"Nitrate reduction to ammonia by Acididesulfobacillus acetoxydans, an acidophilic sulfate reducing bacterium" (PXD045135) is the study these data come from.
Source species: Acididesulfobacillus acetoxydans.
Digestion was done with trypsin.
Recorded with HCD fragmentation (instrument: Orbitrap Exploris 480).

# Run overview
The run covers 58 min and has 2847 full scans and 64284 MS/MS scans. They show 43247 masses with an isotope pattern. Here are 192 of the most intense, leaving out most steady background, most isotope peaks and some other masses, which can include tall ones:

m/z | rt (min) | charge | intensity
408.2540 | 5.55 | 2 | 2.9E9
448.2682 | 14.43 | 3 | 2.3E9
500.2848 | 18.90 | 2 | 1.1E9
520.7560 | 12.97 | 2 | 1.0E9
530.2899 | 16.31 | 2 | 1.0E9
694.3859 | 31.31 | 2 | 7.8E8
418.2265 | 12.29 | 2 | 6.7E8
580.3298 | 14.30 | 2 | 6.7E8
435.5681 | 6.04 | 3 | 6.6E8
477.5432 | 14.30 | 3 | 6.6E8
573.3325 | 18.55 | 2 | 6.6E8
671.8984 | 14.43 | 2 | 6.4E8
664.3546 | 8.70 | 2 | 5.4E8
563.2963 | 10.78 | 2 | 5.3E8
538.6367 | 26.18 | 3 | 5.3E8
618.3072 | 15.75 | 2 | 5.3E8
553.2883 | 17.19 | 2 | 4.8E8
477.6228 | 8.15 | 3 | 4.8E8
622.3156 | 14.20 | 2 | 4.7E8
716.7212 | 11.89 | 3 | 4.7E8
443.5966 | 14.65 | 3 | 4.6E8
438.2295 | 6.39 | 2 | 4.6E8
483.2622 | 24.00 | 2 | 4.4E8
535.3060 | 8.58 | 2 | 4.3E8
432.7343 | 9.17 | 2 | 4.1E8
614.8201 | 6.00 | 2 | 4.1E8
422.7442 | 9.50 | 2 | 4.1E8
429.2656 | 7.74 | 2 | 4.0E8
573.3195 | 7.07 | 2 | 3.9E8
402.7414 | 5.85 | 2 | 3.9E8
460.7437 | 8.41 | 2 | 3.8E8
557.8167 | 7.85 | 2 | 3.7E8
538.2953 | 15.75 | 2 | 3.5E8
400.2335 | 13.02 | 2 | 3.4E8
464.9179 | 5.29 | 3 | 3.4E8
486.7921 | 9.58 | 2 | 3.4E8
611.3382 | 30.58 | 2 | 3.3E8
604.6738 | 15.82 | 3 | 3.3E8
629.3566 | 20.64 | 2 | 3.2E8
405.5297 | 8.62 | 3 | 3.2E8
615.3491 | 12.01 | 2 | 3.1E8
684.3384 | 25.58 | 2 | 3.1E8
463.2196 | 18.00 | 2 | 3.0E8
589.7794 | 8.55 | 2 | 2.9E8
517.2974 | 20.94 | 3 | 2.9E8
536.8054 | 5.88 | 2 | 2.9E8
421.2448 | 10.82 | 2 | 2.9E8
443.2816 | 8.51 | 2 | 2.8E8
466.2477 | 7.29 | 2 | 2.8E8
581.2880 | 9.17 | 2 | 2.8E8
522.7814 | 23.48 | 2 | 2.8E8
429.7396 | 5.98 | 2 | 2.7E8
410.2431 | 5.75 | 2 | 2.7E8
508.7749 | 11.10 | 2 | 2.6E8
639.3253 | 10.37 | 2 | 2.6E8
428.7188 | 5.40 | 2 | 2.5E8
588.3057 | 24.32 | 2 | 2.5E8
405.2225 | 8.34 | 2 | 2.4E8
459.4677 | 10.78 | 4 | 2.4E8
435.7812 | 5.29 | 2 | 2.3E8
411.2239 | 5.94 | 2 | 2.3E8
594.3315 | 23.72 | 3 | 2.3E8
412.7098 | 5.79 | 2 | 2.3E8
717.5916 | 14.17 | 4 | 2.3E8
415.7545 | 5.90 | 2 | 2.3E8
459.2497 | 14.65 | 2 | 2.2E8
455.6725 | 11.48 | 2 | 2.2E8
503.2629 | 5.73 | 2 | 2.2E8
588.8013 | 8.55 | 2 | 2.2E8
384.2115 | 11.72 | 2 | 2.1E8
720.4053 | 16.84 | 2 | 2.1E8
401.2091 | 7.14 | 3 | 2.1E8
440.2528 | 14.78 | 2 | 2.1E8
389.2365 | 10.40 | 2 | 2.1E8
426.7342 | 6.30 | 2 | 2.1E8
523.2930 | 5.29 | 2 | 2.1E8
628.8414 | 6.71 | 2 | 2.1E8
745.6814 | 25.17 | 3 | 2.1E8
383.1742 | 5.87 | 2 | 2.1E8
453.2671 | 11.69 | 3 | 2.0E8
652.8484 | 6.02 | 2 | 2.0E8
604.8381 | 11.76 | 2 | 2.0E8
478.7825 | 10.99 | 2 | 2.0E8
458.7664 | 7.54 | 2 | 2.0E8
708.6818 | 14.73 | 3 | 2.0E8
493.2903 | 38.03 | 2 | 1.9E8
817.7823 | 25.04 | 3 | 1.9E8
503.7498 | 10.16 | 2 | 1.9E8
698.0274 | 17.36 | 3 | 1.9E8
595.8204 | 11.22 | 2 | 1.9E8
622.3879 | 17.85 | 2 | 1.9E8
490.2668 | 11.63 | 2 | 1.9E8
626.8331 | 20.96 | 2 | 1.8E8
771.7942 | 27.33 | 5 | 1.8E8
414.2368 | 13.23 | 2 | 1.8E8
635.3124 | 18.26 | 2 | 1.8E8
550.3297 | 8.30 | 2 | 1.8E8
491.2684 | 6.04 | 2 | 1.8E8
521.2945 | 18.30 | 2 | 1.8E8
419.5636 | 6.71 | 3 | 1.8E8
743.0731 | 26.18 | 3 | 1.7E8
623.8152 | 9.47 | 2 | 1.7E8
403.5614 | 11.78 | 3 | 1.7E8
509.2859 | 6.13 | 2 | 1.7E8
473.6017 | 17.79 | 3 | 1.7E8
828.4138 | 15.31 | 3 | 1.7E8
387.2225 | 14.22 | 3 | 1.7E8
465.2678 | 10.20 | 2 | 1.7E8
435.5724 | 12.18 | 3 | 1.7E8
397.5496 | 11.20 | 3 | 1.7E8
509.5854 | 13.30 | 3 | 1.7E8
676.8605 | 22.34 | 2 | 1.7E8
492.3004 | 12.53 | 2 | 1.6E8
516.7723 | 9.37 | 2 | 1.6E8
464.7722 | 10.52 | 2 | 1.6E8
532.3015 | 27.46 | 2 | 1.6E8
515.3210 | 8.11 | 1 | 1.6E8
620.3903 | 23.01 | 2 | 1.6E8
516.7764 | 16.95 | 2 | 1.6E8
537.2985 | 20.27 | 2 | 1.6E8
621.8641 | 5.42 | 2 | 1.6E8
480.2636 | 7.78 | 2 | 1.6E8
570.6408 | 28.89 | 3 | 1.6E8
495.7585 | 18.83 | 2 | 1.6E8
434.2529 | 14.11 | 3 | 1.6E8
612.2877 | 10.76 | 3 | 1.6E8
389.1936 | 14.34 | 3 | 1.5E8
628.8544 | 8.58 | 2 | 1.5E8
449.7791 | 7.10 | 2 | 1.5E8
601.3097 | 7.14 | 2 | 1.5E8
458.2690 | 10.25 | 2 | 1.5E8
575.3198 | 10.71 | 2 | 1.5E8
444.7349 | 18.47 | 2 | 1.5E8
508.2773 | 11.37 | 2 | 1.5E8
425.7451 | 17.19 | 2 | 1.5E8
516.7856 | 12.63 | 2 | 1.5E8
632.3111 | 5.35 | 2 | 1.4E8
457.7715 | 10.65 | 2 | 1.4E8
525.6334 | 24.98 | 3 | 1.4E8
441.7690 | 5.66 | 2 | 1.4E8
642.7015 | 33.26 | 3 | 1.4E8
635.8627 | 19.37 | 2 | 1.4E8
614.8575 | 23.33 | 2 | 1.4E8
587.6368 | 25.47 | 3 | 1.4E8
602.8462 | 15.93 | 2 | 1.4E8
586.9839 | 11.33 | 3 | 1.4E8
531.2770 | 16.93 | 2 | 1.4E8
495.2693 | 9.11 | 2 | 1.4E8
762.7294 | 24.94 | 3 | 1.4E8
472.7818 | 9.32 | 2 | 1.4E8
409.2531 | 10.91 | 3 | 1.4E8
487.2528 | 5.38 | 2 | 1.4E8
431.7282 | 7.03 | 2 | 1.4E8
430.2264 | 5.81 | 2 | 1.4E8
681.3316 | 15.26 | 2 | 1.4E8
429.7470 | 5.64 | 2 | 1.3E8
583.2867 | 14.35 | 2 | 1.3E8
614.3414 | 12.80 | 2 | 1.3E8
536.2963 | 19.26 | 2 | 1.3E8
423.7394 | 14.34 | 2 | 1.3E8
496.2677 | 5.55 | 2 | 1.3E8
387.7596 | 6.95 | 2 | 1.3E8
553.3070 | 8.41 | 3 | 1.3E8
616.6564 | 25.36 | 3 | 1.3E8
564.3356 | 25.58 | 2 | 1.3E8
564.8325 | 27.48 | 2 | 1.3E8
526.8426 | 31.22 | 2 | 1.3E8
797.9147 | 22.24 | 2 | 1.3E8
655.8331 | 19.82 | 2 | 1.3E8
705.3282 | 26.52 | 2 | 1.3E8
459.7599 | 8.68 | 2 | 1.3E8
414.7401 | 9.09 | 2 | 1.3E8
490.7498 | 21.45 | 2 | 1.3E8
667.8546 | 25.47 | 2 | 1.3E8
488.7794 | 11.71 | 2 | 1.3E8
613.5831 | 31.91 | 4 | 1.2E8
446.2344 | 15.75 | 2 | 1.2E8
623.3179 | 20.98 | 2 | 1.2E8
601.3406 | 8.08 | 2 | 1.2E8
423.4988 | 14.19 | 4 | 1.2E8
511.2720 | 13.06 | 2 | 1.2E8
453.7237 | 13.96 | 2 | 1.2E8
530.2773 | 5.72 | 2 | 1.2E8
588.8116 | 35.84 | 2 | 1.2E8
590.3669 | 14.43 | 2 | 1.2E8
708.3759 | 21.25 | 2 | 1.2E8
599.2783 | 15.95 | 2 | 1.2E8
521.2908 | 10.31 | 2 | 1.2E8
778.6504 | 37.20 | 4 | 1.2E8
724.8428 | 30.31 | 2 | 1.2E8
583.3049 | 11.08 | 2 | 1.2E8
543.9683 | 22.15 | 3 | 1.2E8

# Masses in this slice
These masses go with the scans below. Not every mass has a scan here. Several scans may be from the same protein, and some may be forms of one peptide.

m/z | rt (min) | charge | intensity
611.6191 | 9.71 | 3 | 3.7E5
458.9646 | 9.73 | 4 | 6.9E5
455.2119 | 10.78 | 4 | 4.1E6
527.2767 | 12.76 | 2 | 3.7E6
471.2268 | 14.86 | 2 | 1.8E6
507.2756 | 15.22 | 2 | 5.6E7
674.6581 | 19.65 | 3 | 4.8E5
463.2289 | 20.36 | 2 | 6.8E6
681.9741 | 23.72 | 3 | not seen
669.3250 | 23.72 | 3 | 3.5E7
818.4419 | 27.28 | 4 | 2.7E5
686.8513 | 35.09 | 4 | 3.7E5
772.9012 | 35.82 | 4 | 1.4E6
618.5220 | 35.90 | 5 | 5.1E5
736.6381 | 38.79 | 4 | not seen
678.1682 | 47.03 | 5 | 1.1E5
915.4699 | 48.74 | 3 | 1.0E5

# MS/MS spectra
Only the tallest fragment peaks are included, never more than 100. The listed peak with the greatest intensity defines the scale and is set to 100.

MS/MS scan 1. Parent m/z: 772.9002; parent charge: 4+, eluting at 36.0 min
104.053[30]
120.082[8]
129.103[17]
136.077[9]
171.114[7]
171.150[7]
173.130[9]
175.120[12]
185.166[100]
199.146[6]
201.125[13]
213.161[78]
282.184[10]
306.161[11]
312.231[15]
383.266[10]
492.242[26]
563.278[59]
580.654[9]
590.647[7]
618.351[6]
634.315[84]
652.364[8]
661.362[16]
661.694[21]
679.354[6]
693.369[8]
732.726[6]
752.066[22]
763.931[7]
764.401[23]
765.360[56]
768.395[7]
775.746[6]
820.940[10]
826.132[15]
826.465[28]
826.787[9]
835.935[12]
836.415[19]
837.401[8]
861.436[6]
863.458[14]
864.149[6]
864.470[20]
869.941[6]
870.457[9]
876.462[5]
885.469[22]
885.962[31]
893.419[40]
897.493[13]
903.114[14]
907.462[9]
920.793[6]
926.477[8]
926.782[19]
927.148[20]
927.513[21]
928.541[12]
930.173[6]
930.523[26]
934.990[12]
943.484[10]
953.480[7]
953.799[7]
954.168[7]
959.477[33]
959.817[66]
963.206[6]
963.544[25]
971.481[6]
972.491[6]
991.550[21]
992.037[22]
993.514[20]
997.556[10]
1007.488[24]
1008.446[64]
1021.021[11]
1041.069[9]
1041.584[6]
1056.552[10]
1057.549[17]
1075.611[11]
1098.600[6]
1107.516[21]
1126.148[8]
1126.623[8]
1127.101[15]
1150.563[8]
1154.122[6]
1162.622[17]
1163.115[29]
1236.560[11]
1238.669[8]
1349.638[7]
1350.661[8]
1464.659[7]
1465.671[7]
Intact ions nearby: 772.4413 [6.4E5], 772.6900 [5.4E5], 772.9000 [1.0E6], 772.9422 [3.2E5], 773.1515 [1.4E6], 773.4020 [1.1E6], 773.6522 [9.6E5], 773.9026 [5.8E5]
Match: IVVAYDKTGKPITTHDLEVDGAMAAWMR
Reliability: 0.99
Matched peaks:
a2 185.166
y5 634.315
b2 213.161
y26³⁺ iso1 959.817
y9 1008.446
y4 563.278
y6 765.360
y8 893.419
y26³⁺ 959.477
imm. M 104.053
b22²⁺ iso1 1163.115
y3 492.242
y18²⁺ 1007.488
b18²⁺ 991.550
y10 1107.516
b22²⁺ 1162.622
b6 661.362
b3 312.231
b21²⁺ 1127.101
y1 175.120
y11 1236.560
b10 1075.611
y2 306.161
b4 383.266
b16³⁺ 580.654
b19²⁺ 1041.069
imm. Y 136.077
y21²⁺ 1150.563
int. VV-CO 171.150
int. VA 171.114
parent-H2O⁴⁺ 768.395
y12 1349.638
y13 iso1 1465.671
y13 1464.659
b20²⁺ 1098.600
int. VV 199.146
b22-NH3²⁺ 1154.122
b20³⁺ 732.726
b17³⁺ 618.351

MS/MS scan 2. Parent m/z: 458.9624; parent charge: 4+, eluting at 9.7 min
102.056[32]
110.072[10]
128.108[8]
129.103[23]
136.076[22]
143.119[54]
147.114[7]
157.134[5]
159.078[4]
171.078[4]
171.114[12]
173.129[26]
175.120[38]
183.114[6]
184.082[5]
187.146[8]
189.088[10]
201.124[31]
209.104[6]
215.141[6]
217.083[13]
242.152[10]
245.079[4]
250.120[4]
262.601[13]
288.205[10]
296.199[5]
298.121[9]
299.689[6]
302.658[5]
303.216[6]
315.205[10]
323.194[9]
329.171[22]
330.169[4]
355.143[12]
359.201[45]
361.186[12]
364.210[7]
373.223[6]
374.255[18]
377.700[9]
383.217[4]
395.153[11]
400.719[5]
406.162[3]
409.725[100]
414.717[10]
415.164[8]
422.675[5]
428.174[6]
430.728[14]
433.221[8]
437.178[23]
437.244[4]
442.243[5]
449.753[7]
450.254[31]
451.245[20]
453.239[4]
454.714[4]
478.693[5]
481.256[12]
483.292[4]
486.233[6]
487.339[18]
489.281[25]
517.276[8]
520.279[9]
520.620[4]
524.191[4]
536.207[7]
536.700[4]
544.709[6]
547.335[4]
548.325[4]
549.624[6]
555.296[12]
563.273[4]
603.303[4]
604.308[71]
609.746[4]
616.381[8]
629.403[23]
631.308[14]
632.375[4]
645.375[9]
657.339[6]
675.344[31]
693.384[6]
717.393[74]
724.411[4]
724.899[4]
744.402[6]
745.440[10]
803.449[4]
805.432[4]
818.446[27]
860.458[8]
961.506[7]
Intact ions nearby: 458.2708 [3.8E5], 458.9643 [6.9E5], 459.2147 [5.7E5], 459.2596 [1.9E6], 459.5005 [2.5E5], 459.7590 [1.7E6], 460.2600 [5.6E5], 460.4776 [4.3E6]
Match: M[Oxidation]QHE[Dehydrated]ANYTDEELAKR
Reliability: 0.70
Competing matches: MQH[Oxidation]E[Dehydrated]ANYTDEELAKR 0.10; another sequence or form 0.20
Localization is not certain.
Matched peaks, taking the likeliest candidate:
y1 175.120
imm. E 102.056
imm. Y 136.076
y4 487.339
y3 374.255
y7²⁺ 430.728
b4²⁺ 262.601
y8²⁺ 481.256
b6²⁺ 355.143
b3-H2O 395.153
imm. H 110.072
b5²⁺ 298.121
y7 860.458
y5 616.381
y8 961.506
y6-H2O²⁺ 364.210
b9-NH3²⁺ 536.207
y2 303.216
y5-H2O²⁺ 299.689
y6²⁺ 373.223
b9²⁺ 544.709
b8-NH3²⁺ 478.693
b4 524.191
parent-NH3⁴⁺ 454.714

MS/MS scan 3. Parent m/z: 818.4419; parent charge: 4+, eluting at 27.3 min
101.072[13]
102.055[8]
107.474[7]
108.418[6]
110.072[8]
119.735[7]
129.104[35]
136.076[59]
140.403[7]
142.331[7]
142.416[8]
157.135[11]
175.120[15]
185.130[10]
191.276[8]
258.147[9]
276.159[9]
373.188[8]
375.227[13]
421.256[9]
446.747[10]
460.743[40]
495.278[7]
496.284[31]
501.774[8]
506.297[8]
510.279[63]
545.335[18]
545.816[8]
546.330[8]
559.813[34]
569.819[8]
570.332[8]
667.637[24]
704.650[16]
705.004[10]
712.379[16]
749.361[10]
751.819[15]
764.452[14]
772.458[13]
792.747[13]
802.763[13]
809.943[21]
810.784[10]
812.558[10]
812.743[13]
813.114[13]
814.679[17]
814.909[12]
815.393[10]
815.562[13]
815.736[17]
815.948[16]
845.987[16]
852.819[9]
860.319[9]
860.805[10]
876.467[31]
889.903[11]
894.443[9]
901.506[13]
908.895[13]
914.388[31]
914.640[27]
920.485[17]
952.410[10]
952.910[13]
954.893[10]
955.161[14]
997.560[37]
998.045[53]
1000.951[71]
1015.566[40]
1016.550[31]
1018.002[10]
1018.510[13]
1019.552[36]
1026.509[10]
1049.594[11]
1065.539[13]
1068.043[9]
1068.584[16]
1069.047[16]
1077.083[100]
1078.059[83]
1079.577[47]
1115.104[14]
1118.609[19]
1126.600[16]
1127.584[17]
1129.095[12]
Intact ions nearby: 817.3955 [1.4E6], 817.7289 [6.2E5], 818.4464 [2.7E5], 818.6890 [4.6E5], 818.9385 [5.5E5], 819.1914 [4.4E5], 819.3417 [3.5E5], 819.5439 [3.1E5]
Match: ALKMHGGGPAVVPGRPIPEEYVNENLGLVEK
Reliability: 0.90
Matched peaks:
y19²⁺ 1077.083
b11²⁺ 510.279
imm. Y 136.076
b10²⁺ 460.743
y9 1015.566
b20²⁺ 997.560
b11 1019.552
y1-H2O 129.104
b12²⁺ 559.813
b12 1118.609
y5 545.335
b10 920.485
y20²⁺ 1126.600
y7 772.458
y8 901.506
y3 375.227
a2 157.135
b2 185.130
y2 276.159
y2-H2O 258.147
imm. H 110.072
b11-NH3²⁺ 501.774
imm. E 102.055

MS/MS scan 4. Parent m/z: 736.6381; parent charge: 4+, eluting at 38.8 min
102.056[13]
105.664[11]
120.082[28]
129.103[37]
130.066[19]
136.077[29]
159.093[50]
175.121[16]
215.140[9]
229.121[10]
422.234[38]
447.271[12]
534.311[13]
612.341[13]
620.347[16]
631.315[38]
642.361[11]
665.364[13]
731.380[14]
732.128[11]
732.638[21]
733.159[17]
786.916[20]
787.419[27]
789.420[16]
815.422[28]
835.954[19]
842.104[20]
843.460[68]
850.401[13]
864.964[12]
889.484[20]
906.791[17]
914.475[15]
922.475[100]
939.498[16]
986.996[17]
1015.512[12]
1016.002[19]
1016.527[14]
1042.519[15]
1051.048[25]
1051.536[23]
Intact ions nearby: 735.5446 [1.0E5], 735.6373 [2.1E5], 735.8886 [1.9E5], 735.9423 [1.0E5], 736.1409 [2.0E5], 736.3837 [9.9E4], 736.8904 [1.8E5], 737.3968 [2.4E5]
Match: QRVDLVAREVYGADGVDWAPEAEAKAK
Reliability: 0.90
Matched peaks:
b17²⁺ 922.475
y8 843.460
imm. W 159.093
y8²⁺ 422.234
y1-H2O 129.103
imm. Y 136.077
b15²⁺ 815.422
b14²⁺ iso1 787.419
b14²⁺ 786.916
b19-NH3²⁺ 1042.519
b9²⁺ 534.311
imm. E 102.056
b5 612.341
b11²⁺ 665.364
b16²⁺ 864.964
b18²⁺ 1015.512
parent-H2O⁴⁺ 732.128
int. DL 229.121

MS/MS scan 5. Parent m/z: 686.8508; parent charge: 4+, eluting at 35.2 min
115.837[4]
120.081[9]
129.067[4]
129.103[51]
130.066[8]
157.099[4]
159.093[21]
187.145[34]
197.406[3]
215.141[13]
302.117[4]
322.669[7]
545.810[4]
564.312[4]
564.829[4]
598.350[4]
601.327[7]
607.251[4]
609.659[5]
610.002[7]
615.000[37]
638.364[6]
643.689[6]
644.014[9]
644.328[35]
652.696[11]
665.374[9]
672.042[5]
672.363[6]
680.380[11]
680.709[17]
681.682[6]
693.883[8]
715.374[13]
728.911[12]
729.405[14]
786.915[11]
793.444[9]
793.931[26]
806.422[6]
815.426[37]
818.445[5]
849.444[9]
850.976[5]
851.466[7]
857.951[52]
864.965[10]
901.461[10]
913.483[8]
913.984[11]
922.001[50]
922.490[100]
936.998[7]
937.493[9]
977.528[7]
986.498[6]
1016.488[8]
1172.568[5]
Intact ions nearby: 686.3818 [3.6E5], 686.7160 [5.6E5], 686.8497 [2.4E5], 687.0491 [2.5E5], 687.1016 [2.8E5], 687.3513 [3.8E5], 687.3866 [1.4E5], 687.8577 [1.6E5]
Relative to scan 4, the neutral mass is about 199.15 Da lighter. Recurring here: scan 4's b11²⁺, b14²⁺, b15²⁺, b16²⁺ and b17²⁺. Moved by the same mass, divided by the ion's charge: that scan's y8²⁺ to 322.669 (y6²⁺ here).
Match: QRVDLVAREVYGADGVDWAPEAEAK
Reliability: 0.90
Matched peaks:
b17²⁺ 922.490
y1-H2O 129.103
b15²⁺ 815.426
y6 644.328
imm. W 159.093
b13²⁺ 729.405
y7 715.374
b17-H2O²⁺ iso1 913.984
b14²⁺ 786.915
b16²⁺ 864.965
y8 901.461
b11²⁺ 665.374
y9 1016.488
b12²⁺ 693.883
b17-H2O²⁺ 913.483
y6²⁺ 322.669
b15-H2O²⁺ 806.422
y11 1172.568

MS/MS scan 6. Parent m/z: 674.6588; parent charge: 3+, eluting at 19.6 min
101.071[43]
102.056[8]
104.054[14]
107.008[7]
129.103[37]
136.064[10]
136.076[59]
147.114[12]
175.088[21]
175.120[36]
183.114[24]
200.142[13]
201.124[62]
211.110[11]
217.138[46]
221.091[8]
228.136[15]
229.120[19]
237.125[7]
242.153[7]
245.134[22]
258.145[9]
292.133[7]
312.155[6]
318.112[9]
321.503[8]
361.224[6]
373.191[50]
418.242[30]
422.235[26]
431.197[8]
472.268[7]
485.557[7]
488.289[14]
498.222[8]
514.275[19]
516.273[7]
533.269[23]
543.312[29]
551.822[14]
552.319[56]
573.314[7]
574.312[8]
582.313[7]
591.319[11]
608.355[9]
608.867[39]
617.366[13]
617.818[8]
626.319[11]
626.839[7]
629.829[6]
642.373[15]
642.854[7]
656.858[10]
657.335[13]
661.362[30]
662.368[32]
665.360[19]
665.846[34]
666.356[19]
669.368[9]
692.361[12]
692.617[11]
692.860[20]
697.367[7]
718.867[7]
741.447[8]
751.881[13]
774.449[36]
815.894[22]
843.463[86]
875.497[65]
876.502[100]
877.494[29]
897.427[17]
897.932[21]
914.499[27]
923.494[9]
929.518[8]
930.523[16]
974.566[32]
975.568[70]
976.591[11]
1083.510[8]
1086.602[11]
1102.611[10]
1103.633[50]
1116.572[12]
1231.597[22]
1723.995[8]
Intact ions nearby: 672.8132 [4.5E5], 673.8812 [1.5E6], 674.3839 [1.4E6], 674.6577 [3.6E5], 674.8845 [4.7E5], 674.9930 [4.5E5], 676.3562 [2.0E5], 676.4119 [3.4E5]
Match: EVYGADGVDW[Oxidation]APEAEAKAK
Reliability: 0.90
Matched peaks:
y8 843.463
a2 201.124
imm. Y 136.076
y1-H2O 129.103
y12²⁺ 665.846
y9 914.499
y8²⁺ 422.235
y16²⁺ 815.894
y11 1231.597
y17²⁺ iso1 897.932
b2 229.120
y17²⁺ 897.427
y6 617.366
y2-H2O 200.142
y1 147.114
y10 1116.572
int. PEAEAK 626.319
b2-H2O 211.110
a1 102.056
b4-H2O 431.197
int. PEAEA 498.222
int. YGA 292.133

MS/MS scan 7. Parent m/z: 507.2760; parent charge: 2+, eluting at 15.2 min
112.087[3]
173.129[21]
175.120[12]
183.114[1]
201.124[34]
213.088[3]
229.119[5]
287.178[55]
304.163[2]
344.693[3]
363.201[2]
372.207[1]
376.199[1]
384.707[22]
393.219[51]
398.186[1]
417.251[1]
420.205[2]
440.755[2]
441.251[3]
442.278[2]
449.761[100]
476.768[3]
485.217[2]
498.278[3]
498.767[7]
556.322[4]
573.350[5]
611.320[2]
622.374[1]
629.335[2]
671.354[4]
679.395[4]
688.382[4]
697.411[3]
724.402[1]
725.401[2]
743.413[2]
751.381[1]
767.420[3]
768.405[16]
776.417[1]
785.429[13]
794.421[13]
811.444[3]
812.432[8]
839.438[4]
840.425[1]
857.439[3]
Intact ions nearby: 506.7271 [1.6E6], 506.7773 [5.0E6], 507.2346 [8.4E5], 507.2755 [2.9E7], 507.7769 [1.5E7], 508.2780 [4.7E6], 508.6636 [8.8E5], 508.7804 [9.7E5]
Match: DLPDLRER
Reliability: 0.99
Matched peaks:
y7²⁺ 449.761
y4²⁺ 287.178
y6²⁺ 393.219
a2 201.124
y6-NH3²⁺ 384.707
y6-NH3 768.405
y6 785.429
y1 175.120
parent-NH3²⁺ 498.767
y4 573.350
b2 229.119
y4-NH3 556.322
y5-NH3 671.354
b7 839.438
y5 688.382
y5²⁺ 344.693
y7-NH3²⁺ 441.251
y6-H2O 767.420
imm. R-NH3 112.087
int. PD 213.088
int. PDLRE 611.320
y7-H2O²⁺ 440.755
y2 304.163

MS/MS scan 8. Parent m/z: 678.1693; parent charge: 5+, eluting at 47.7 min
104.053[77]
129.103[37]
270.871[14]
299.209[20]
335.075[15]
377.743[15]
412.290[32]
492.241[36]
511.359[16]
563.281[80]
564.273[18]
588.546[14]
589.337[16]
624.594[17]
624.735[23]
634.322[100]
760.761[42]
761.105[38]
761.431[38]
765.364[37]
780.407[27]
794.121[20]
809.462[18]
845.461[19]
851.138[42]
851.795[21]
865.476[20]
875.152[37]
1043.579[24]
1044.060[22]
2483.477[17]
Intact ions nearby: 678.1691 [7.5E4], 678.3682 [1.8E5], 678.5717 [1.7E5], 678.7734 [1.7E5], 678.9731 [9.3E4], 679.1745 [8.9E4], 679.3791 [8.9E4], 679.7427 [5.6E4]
Against scan 1, this peptide measures about 298.24 Da heavier. Recurring here: scan 1's y3, y4, y5 and y6.
Match: IGKIVVAYDKTGKPITTHDLEVDGAMAAWMR
Reliability: 0.90
Matched peaks:
y5 634.322
y4 563.281
imm. M 104.053
b24³⁺ 851.138
b21³⁺ 760.761
y6 765.364
y3 492.241
b4 412.290
b3 299.209
b5 511.359

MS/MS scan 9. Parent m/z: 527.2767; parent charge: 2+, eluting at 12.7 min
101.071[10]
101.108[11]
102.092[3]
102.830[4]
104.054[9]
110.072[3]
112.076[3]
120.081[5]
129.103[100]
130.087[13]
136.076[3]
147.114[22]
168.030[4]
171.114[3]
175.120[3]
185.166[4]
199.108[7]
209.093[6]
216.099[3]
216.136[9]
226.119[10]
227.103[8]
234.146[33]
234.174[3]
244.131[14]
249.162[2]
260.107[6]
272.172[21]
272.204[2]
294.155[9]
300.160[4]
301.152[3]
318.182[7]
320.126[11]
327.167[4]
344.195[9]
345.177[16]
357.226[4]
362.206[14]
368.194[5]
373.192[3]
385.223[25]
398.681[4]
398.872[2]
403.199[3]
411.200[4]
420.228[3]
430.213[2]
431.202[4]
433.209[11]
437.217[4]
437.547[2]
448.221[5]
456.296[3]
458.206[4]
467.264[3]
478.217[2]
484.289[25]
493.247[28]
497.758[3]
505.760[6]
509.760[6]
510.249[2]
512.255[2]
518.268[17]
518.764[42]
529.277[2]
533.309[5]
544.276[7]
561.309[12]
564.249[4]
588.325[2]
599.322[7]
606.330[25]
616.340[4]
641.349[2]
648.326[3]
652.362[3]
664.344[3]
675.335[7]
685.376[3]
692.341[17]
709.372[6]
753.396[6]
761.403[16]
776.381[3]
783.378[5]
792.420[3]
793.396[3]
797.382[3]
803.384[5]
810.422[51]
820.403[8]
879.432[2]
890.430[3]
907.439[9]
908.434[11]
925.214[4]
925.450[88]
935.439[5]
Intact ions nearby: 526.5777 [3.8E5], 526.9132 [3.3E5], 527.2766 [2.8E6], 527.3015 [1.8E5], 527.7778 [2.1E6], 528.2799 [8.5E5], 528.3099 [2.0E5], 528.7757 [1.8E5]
Match: KDGFLMQSK
Reliability: 0.99
Matched peaks:
y1-H2O 129.103
y8 925.450
y7 810.422
parent-NH3²⁺ 518.764
y2 234.146
y4 493.247
y5 606.330
y1 147.114
b6 692.341
parent-H2O²⁺ 518.268
y3-NH3 345.177
b2 244.131
y3 362.206
y1-NH3 130.087
b5 561.309
int. DGFL 433.209
int. DGF 320.126
a1 101.108
b2-H2O 226.119
imm. Q 101.071
a2 216.136
y3-H2O 344.195
b8 907.439
imm. M 104.054
b2-NH3 227.103
b7 820.403
int. GFL 318.182
b5-NH3 544.276
y6 753.396
int. MQ 260.107
imm. F 120.081
a5 533.309
b4 448.221
b7-NH3 803.384
b4-NH3²⁺ 216.099
a4 420.228
y7-NH3 793.396
b3 301.152
int. LMQ 373.192
b4-H2O 430.213
y5-H2O 588.325

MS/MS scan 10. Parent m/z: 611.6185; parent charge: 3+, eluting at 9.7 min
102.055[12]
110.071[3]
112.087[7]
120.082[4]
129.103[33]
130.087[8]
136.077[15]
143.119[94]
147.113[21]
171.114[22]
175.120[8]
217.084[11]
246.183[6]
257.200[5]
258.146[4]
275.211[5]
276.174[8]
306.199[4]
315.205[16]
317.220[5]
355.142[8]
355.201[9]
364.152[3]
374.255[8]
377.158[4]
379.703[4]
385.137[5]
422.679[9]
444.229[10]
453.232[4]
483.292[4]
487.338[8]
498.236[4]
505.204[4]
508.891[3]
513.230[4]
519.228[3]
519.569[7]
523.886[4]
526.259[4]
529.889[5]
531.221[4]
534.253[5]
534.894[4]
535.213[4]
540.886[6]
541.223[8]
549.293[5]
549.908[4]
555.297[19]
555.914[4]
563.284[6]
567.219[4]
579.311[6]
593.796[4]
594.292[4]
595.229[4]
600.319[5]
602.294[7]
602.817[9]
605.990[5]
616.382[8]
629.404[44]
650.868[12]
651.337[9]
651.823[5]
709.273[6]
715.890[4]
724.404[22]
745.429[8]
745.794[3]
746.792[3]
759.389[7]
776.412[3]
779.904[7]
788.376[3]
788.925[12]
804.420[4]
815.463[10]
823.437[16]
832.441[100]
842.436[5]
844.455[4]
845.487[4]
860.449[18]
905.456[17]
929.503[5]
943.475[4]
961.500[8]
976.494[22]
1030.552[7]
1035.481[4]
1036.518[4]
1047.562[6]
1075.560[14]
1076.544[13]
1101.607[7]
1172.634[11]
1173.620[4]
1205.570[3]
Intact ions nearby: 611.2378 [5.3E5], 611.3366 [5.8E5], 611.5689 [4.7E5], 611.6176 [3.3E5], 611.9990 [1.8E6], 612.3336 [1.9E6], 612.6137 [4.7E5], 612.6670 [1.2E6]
Match: M[Oxidation]QHE[Dehydrated]ANYTDEELAKR
Reliability: 0.30
Competing matches: another sequence or form 0.70
Matched peaks:
y7 860.449
imm. Y 136.077
imm. E 102.055
y1 175.120
y3 374.255
b6²⁺ 355.142
y6 745.429
y4 487.338
y8 961.500
y5 616.382
imm. R-NH3 112.087
b6 709.273
y7-H2O 842.436
b5 595.229
y8-H2O 943.475
imm. H 110.071

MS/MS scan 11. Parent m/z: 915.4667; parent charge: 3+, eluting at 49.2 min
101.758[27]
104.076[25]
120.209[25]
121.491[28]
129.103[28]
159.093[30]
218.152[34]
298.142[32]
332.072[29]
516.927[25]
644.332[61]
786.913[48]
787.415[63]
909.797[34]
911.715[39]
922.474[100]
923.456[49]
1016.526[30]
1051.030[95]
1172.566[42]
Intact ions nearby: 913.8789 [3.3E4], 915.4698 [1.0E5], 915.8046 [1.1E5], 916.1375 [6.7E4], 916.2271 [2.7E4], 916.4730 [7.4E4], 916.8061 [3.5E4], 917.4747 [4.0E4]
The same neutral mass as scan 5, in a different charge state, but 14 min later. The peaks in common include that scan's b14²⁺, b17²⁺, y6 and y11.
Match: QRVDLVAREVYGADGVDWAPEAEAK
Reliability: 0.60
Competing matches: another sequence or form 0.40
Matched peaks:
b17²⁺ 922.474
b19²⁺ 1051.030
b14²⁺ iso1 787.415
y6 644.332
b14²⁺ 786.913
y11 1172.566
y2 218.152
parent-NH3³⁺ 909.797
int. APE 298.142
imm. W 159.093
y1-H2O 129.103

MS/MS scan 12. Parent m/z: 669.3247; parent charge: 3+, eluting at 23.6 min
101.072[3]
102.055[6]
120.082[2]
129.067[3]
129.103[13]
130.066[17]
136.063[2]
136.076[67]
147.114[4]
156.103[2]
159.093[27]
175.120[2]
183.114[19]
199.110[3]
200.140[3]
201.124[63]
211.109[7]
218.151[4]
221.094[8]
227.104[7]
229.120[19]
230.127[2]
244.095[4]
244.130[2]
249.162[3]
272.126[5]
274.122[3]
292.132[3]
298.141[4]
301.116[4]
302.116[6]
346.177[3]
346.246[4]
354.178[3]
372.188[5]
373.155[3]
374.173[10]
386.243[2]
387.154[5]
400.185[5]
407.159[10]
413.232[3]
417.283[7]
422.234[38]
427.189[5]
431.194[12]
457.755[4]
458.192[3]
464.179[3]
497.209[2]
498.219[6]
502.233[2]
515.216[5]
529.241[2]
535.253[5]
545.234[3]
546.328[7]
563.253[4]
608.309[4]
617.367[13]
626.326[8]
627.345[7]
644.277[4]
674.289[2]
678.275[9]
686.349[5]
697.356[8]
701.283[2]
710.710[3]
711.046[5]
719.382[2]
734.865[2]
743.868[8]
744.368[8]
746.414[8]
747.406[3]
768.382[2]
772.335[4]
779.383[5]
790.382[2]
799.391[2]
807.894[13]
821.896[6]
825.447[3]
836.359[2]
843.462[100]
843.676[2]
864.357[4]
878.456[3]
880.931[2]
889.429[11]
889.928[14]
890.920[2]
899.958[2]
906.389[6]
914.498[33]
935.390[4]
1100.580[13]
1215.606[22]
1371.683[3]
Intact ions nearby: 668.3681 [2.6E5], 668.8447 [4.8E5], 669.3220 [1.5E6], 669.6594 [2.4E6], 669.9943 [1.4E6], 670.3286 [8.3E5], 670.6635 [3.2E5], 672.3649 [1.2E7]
Compared with scan 6, the neutral mass is about 16.00 Da lighter. The peaks in common include that scan's b2, y1, y6, y8, y8²⁺ and y9. Moved by the same mass, divided by the ion's charge: scan 6's y10 to 1100.580, y11 to 1215.606, y16²⁺ to 807.894, y17²⁺ to 889.429.
Match: EVYGADGVDWAPEAEAKAK
Reliability: 0.99
Matched peaks:
y8 843.462
imm. Y 136.076
a2 201.124
y8²⁺ 422.234
y9 914.498
imm. W 159.093
y11 1215.606
b2 229.120
y17²⁺ iso1 889.928
y10 1100.580
y6 617.367
y16²⁺ 807.894
y1-H2O 129.103
b4-H2O 431.194
y17²⁺ 889.429
b3-H2O 374.173
int. YGAD 407.159
int. YG 221.094
y7 746.414
y14²⁺ iso1 744.368
y14²⁺ 743.868
y4 417.283
b2-H2O 211.109
int. PE 227.104
y5 546.328
int. DW 302.116
b9 906.389
a1 102.055
int. PEAEA 498.219
int. DGVD 387.154
y13²⁺ 686.349
y15²⁺ 779.383
int. DGV 272.126
y1 147.114
y2 218.151
y3 346.246
y9²⁺ 457.755
y11²⁺ 608.309
int. GADG 301.116
int. GAD 244.095
int. APE 298.141
y13 1371.683
y8-H2O 825.447
int. PE-CO 199.110
y8-H2O²⁺ 413.232
int. GA 129.067
int. YGA 292.132
int. DWA 373.155
y2-H2O 200.140
int. DW-CO 274.122
int. GA-CO 101.072
y16-NH3²⁺ 799.391
b7-H2O 674.289
b5-H2O 502.233
y14-H2O²⁺ 734.865

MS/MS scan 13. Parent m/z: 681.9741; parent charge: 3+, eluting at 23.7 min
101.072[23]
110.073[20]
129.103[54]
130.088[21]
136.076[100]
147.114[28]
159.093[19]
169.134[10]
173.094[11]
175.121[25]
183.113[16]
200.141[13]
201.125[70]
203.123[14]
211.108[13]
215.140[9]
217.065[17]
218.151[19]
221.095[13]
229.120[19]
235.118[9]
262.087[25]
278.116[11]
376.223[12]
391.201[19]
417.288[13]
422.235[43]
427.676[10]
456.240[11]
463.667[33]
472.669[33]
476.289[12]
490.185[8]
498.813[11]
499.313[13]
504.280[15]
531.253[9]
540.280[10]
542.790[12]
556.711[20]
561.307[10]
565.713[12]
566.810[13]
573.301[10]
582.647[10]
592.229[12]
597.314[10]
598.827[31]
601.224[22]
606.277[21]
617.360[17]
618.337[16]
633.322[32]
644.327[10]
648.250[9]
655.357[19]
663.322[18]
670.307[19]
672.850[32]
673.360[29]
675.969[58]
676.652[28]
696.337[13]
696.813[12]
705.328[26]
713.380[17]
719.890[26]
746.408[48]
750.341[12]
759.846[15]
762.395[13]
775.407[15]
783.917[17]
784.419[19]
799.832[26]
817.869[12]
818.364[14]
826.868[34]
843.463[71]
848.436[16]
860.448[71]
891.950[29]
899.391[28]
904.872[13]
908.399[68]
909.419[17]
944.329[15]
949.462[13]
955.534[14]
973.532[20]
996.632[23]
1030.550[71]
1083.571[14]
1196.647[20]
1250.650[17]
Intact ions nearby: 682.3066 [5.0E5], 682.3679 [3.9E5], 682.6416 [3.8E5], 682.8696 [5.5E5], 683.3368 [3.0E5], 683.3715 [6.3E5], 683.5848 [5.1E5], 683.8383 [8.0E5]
Relative to scan 12, the neutral mass is about 37.95 Da heavier. Recurring here: that scan's b2, y1, y2, y4, y6, y7, y8 and y8²⁺. Shifted by that mass, divided by the ion's charge: scan 12's b9 to 944.329, y13²⁺ to 705.328, y16²⁺ to 826.868, y17²⁺ to 908.399.
Match: EVYGADGVDWAPEAEAKAK, carrying a calcium ion in place of two protons (+37.947 Da) at an undetermined site
Reliability: 0.90
Matched peaks:
imm. Y 136.076
y8 843.463
a2 201.125
y17²⁺ 908.399
parent-H2O³⁺ 675.969
y1-H2O 129.103
y7 746.408
y8²⁺ 422.235
y16²⁺ 826.868
y1 147.114
y17-H2O²⁺ 899.391
y13²⁺ 705.328
y1-NH3 130.088
y2 218.151
imm. W 159.093
b2 229.120
int. VYGA 391.201
y6 617.360
b9 944.329
y16-NH3²⁺ 818.364
b2-H2O 211.108
b17-H2O²⁺ 904.872
y2-H2O 200.141
y4 417.288
y16-H2O²⁺ 817.869
y13-NH3²⁺ 696.813

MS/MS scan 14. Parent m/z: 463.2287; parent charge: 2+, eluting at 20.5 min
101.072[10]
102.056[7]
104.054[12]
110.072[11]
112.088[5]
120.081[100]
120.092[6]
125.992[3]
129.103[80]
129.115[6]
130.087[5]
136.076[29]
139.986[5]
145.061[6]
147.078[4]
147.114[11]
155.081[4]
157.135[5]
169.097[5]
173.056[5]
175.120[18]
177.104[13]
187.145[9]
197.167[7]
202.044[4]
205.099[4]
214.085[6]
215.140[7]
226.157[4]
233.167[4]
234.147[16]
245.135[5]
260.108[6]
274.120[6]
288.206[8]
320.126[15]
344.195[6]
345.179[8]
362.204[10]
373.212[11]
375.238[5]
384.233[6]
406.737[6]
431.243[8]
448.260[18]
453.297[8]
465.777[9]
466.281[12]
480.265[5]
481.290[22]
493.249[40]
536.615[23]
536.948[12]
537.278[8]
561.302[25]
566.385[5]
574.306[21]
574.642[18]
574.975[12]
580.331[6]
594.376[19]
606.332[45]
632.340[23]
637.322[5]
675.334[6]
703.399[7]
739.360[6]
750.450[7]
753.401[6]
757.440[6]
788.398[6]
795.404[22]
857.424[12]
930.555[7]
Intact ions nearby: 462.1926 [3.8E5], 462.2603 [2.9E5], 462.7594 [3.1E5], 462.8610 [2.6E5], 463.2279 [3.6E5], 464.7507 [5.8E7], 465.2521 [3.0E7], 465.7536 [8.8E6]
Against scan 9, the neutral mass is about 128.10 Da lighter. Shared peaks include that scan's y1, y2, y3, y4, y5 and y6. Shifted by that mass: that scan's b3 to 173.056 (b2 here), b4 to 320.126 (b3 here).
Match: DGFLMQSK
Reliability: 0.99
Matched peaks:
imm. F 120.081
y1-H2O 129.103
y5 606.332
y4 493.249
y2 234.147
b3 320.126
imm. M 104.054
y1 147.114
y3 362.204
imm. Q 101.072
y3-NH3 345.179
a2 145.061
y3-H2O 344.195
y6 753.401
y1-NH3 130.087
b2 173.056
Probably mixed in: RPNLIYAGESIR (3+), giving y1 175.120, y2 288.206, y3 375.238, b4 481.290, y5 561.302, b5 594.376, y6 632.340, b6 757.440, y7 795.404

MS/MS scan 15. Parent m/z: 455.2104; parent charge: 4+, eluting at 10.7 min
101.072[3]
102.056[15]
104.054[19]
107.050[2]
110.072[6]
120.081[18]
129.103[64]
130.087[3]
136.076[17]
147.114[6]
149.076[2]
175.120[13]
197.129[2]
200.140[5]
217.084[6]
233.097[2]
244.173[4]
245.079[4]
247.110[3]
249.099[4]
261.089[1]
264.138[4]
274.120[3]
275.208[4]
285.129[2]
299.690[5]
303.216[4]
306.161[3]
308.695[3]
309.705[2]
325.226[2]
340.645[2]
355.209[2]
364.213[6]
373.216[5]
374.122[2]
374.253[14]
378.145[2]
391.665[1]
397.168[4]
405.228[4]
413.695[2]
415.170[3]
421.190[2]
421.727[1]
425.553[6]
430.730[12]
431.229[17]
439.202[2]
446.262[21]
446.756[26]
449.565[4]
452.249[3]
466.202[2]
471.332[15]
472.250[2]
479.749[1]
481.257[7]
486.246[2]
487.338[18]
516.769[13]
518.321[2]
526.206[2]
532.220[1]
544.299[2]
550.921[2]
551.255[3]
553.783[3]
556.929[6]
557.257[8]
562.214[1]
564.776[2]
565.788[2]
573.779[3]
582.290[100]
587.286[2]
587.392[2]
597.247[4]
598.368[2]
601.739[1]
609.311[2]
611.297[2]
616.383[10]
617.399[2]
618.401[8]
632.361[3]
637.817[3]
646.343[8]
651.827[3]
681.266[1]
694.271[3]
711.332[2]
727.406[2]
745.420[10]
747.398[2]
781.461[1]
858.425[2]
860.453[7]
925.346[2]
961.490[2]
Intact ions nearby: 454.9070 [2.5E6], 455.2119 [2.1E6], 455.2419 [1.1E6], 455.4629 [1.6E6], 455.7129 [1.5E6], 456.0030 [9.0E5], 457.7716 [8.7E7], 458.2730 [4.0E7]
Match: MQHEAN[Ammonia-loss]YTDEELAKR
Reliability: 0.75
Competing matches: another sequence or form 0.25
Matched peaks:
imm. M 104.054
y4 487.338
imm. Y 136.076
imm. E 102.056
y3 374.253
y1 175.120
y7²⁺ 430.730
y5 616.383
y6 745.420
y8²⁺ 481.257
y7 860.453
imm. H 110.072
y6-H2O²⁺ 364.213
y6²⁺ 373.216
y5-H2O²⁺ 299.690
y2 303.216
b5 597.247
y4²⁺ 244.173
b3 397.168
b6 694.271
y9-H2O²⁺ 553.783
imm. Q 101.072
y5²⁺ 308.695
y10²⁺ 611.297
y12²⁺ 711.332
int. DEE 374.122
y5-H2O 598.368
y8-H2O²⁺ 472.250
y7-H2O²⁺ 421.727

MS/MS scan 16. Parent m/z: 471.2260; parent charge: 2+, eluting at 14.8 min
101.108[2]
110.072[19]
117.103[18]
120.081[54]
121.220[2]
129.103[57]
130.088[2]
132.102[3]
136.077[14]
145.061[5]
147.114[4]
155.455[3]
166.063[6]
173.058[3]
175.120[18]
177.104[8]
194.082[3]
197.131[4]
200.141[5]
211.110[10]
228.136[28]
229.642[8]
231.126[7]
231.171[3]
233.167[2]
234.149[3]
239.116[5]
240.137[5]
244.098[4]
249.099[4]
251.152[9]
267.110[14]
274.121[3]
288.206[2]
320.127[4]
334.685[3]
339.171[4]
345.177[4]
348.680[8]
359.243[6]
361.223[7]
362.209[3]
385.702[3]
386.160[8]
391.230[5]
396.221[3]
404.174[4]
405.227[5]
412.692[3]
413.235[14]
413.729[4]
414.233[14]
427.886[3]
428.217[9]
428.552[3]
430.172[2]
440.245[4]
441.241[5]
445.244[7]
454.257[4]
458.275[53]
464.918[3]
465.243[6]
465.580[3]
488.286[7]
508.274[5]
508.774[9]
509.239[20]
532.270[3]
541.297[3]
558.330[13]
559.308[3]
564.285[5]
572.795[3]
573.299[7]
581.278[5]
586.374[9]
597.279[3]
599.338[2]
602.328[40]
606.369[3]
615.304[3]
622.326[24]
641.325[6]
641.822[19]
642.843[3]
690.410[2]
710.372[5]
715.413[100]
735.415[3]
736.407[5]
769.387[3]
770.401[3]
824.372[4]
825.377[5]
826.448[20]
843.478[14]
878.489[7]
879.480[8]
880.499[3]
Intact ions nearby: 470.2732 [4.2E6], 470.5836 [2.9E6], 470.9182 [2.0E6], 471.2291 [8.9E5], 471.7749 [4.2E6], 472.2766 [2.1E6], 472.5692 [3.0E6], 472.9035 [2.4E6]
Against scan 14, this peptide measures about 15.99 Da heavier. The peaks in common include scan 14's b2, b3, y1, y2 and y3. Shifted by that mass: that scan's y4 to 509.239, y5 to 622.326, y6 to 769.387.
Match: DGFLM[Oxidation]QSK
Reliability: 0.90
Matched peaks:
y1-H2O 129.103
imm. F 120.081
y5 622.326
y4 509.239
y5-CH4SO 558.330
y4-CH4SO 445.244
a2 145.061
b3 320.127
y1 147.114
y3-NH3 345.177
y6 769.387
y3 362.209
y2 234.149
b2 173.058
imm. K 101.108
y1-NH3 130.088
Probably mixed in: VQLNEAIR (2+), giving y1 175.120, b2 228.136, y2 288.206, y3 359.243, y4 488.286, y5 602.328, y6 715.413, y7 843.478

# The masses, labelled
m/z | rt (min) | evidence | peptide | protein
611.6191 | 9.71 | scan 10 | M[Oxidation]QHE[Dehydrated]ANYTDEELAKR (only a guess) | fhs, if the peptide is right
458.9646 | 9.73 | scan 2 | M[Oxidation]QHE[Dehydrated]ANYTDEELAKR (uncertain) | fhs, if the peptide is right
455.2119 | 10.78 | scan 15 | MQHEAN[Ammonia-loss]YTDEELAKR (uncertain) | fhs, if the peptide is right
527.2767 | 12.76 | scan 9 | KDGFLMQSK | fhs
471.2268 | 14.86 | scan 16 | DGFLM[Oxidation]QSK | fhs
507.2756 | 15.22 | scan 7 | DLPDLRER | fhs
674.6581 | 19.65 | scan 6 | EVYGADGVDW[Oxidation]APEAEAKAK | fhs
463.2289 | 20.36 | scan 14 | DGFLMQSK | fhs
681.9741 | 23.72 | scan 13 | EVYGADGVDWAPEAEAKAK + a calcium ion in place of two protons (+37.947 Da) (site open) | fhs
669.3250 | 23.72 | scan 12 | EVYGADGVDWAPEAEAKAK | fhs
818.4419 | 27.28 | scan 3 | ALKMHGGGPAVVPGRPIPEEYVNENLGLVEK | fhs
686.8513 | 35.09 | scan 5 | QRVDLVAREVYGADGVDWAPEAEAK | fhs
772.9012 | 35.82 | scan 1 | IVVAYDKTGKPITTHDLEVDGAMAAWMR | fhs
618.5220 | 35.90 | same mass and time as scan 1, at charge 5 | IVVAYDKTGKPITTHDLEVDGAMAAWMR | fhs
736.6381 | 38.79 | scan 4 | QRVDLVAREVYGADGVDWAPEAEAKAK | fhs
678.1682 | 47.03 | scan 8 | IGKIVVAYDKTGKPITTHDLEVDGAMAAWMR | fhs
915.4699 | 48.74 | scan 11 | QRVDLVAREVYGADGVDWAPEAEAK (uncertain) | fhs, if the peptide is right

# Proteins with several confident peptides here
- Scans 1, 3, 4, 5, 6, 7, 8, 9, 12, 13, 14 and 16: 9 peptides of Formate--tetrahydrofolate ligase (fhs, A0A8S0VVP6). These scans cover residues 206-214, 232-270, 354-384 and 474-500 of its 586 residues. Scans 2, 10, 11 and 15 may belong here too.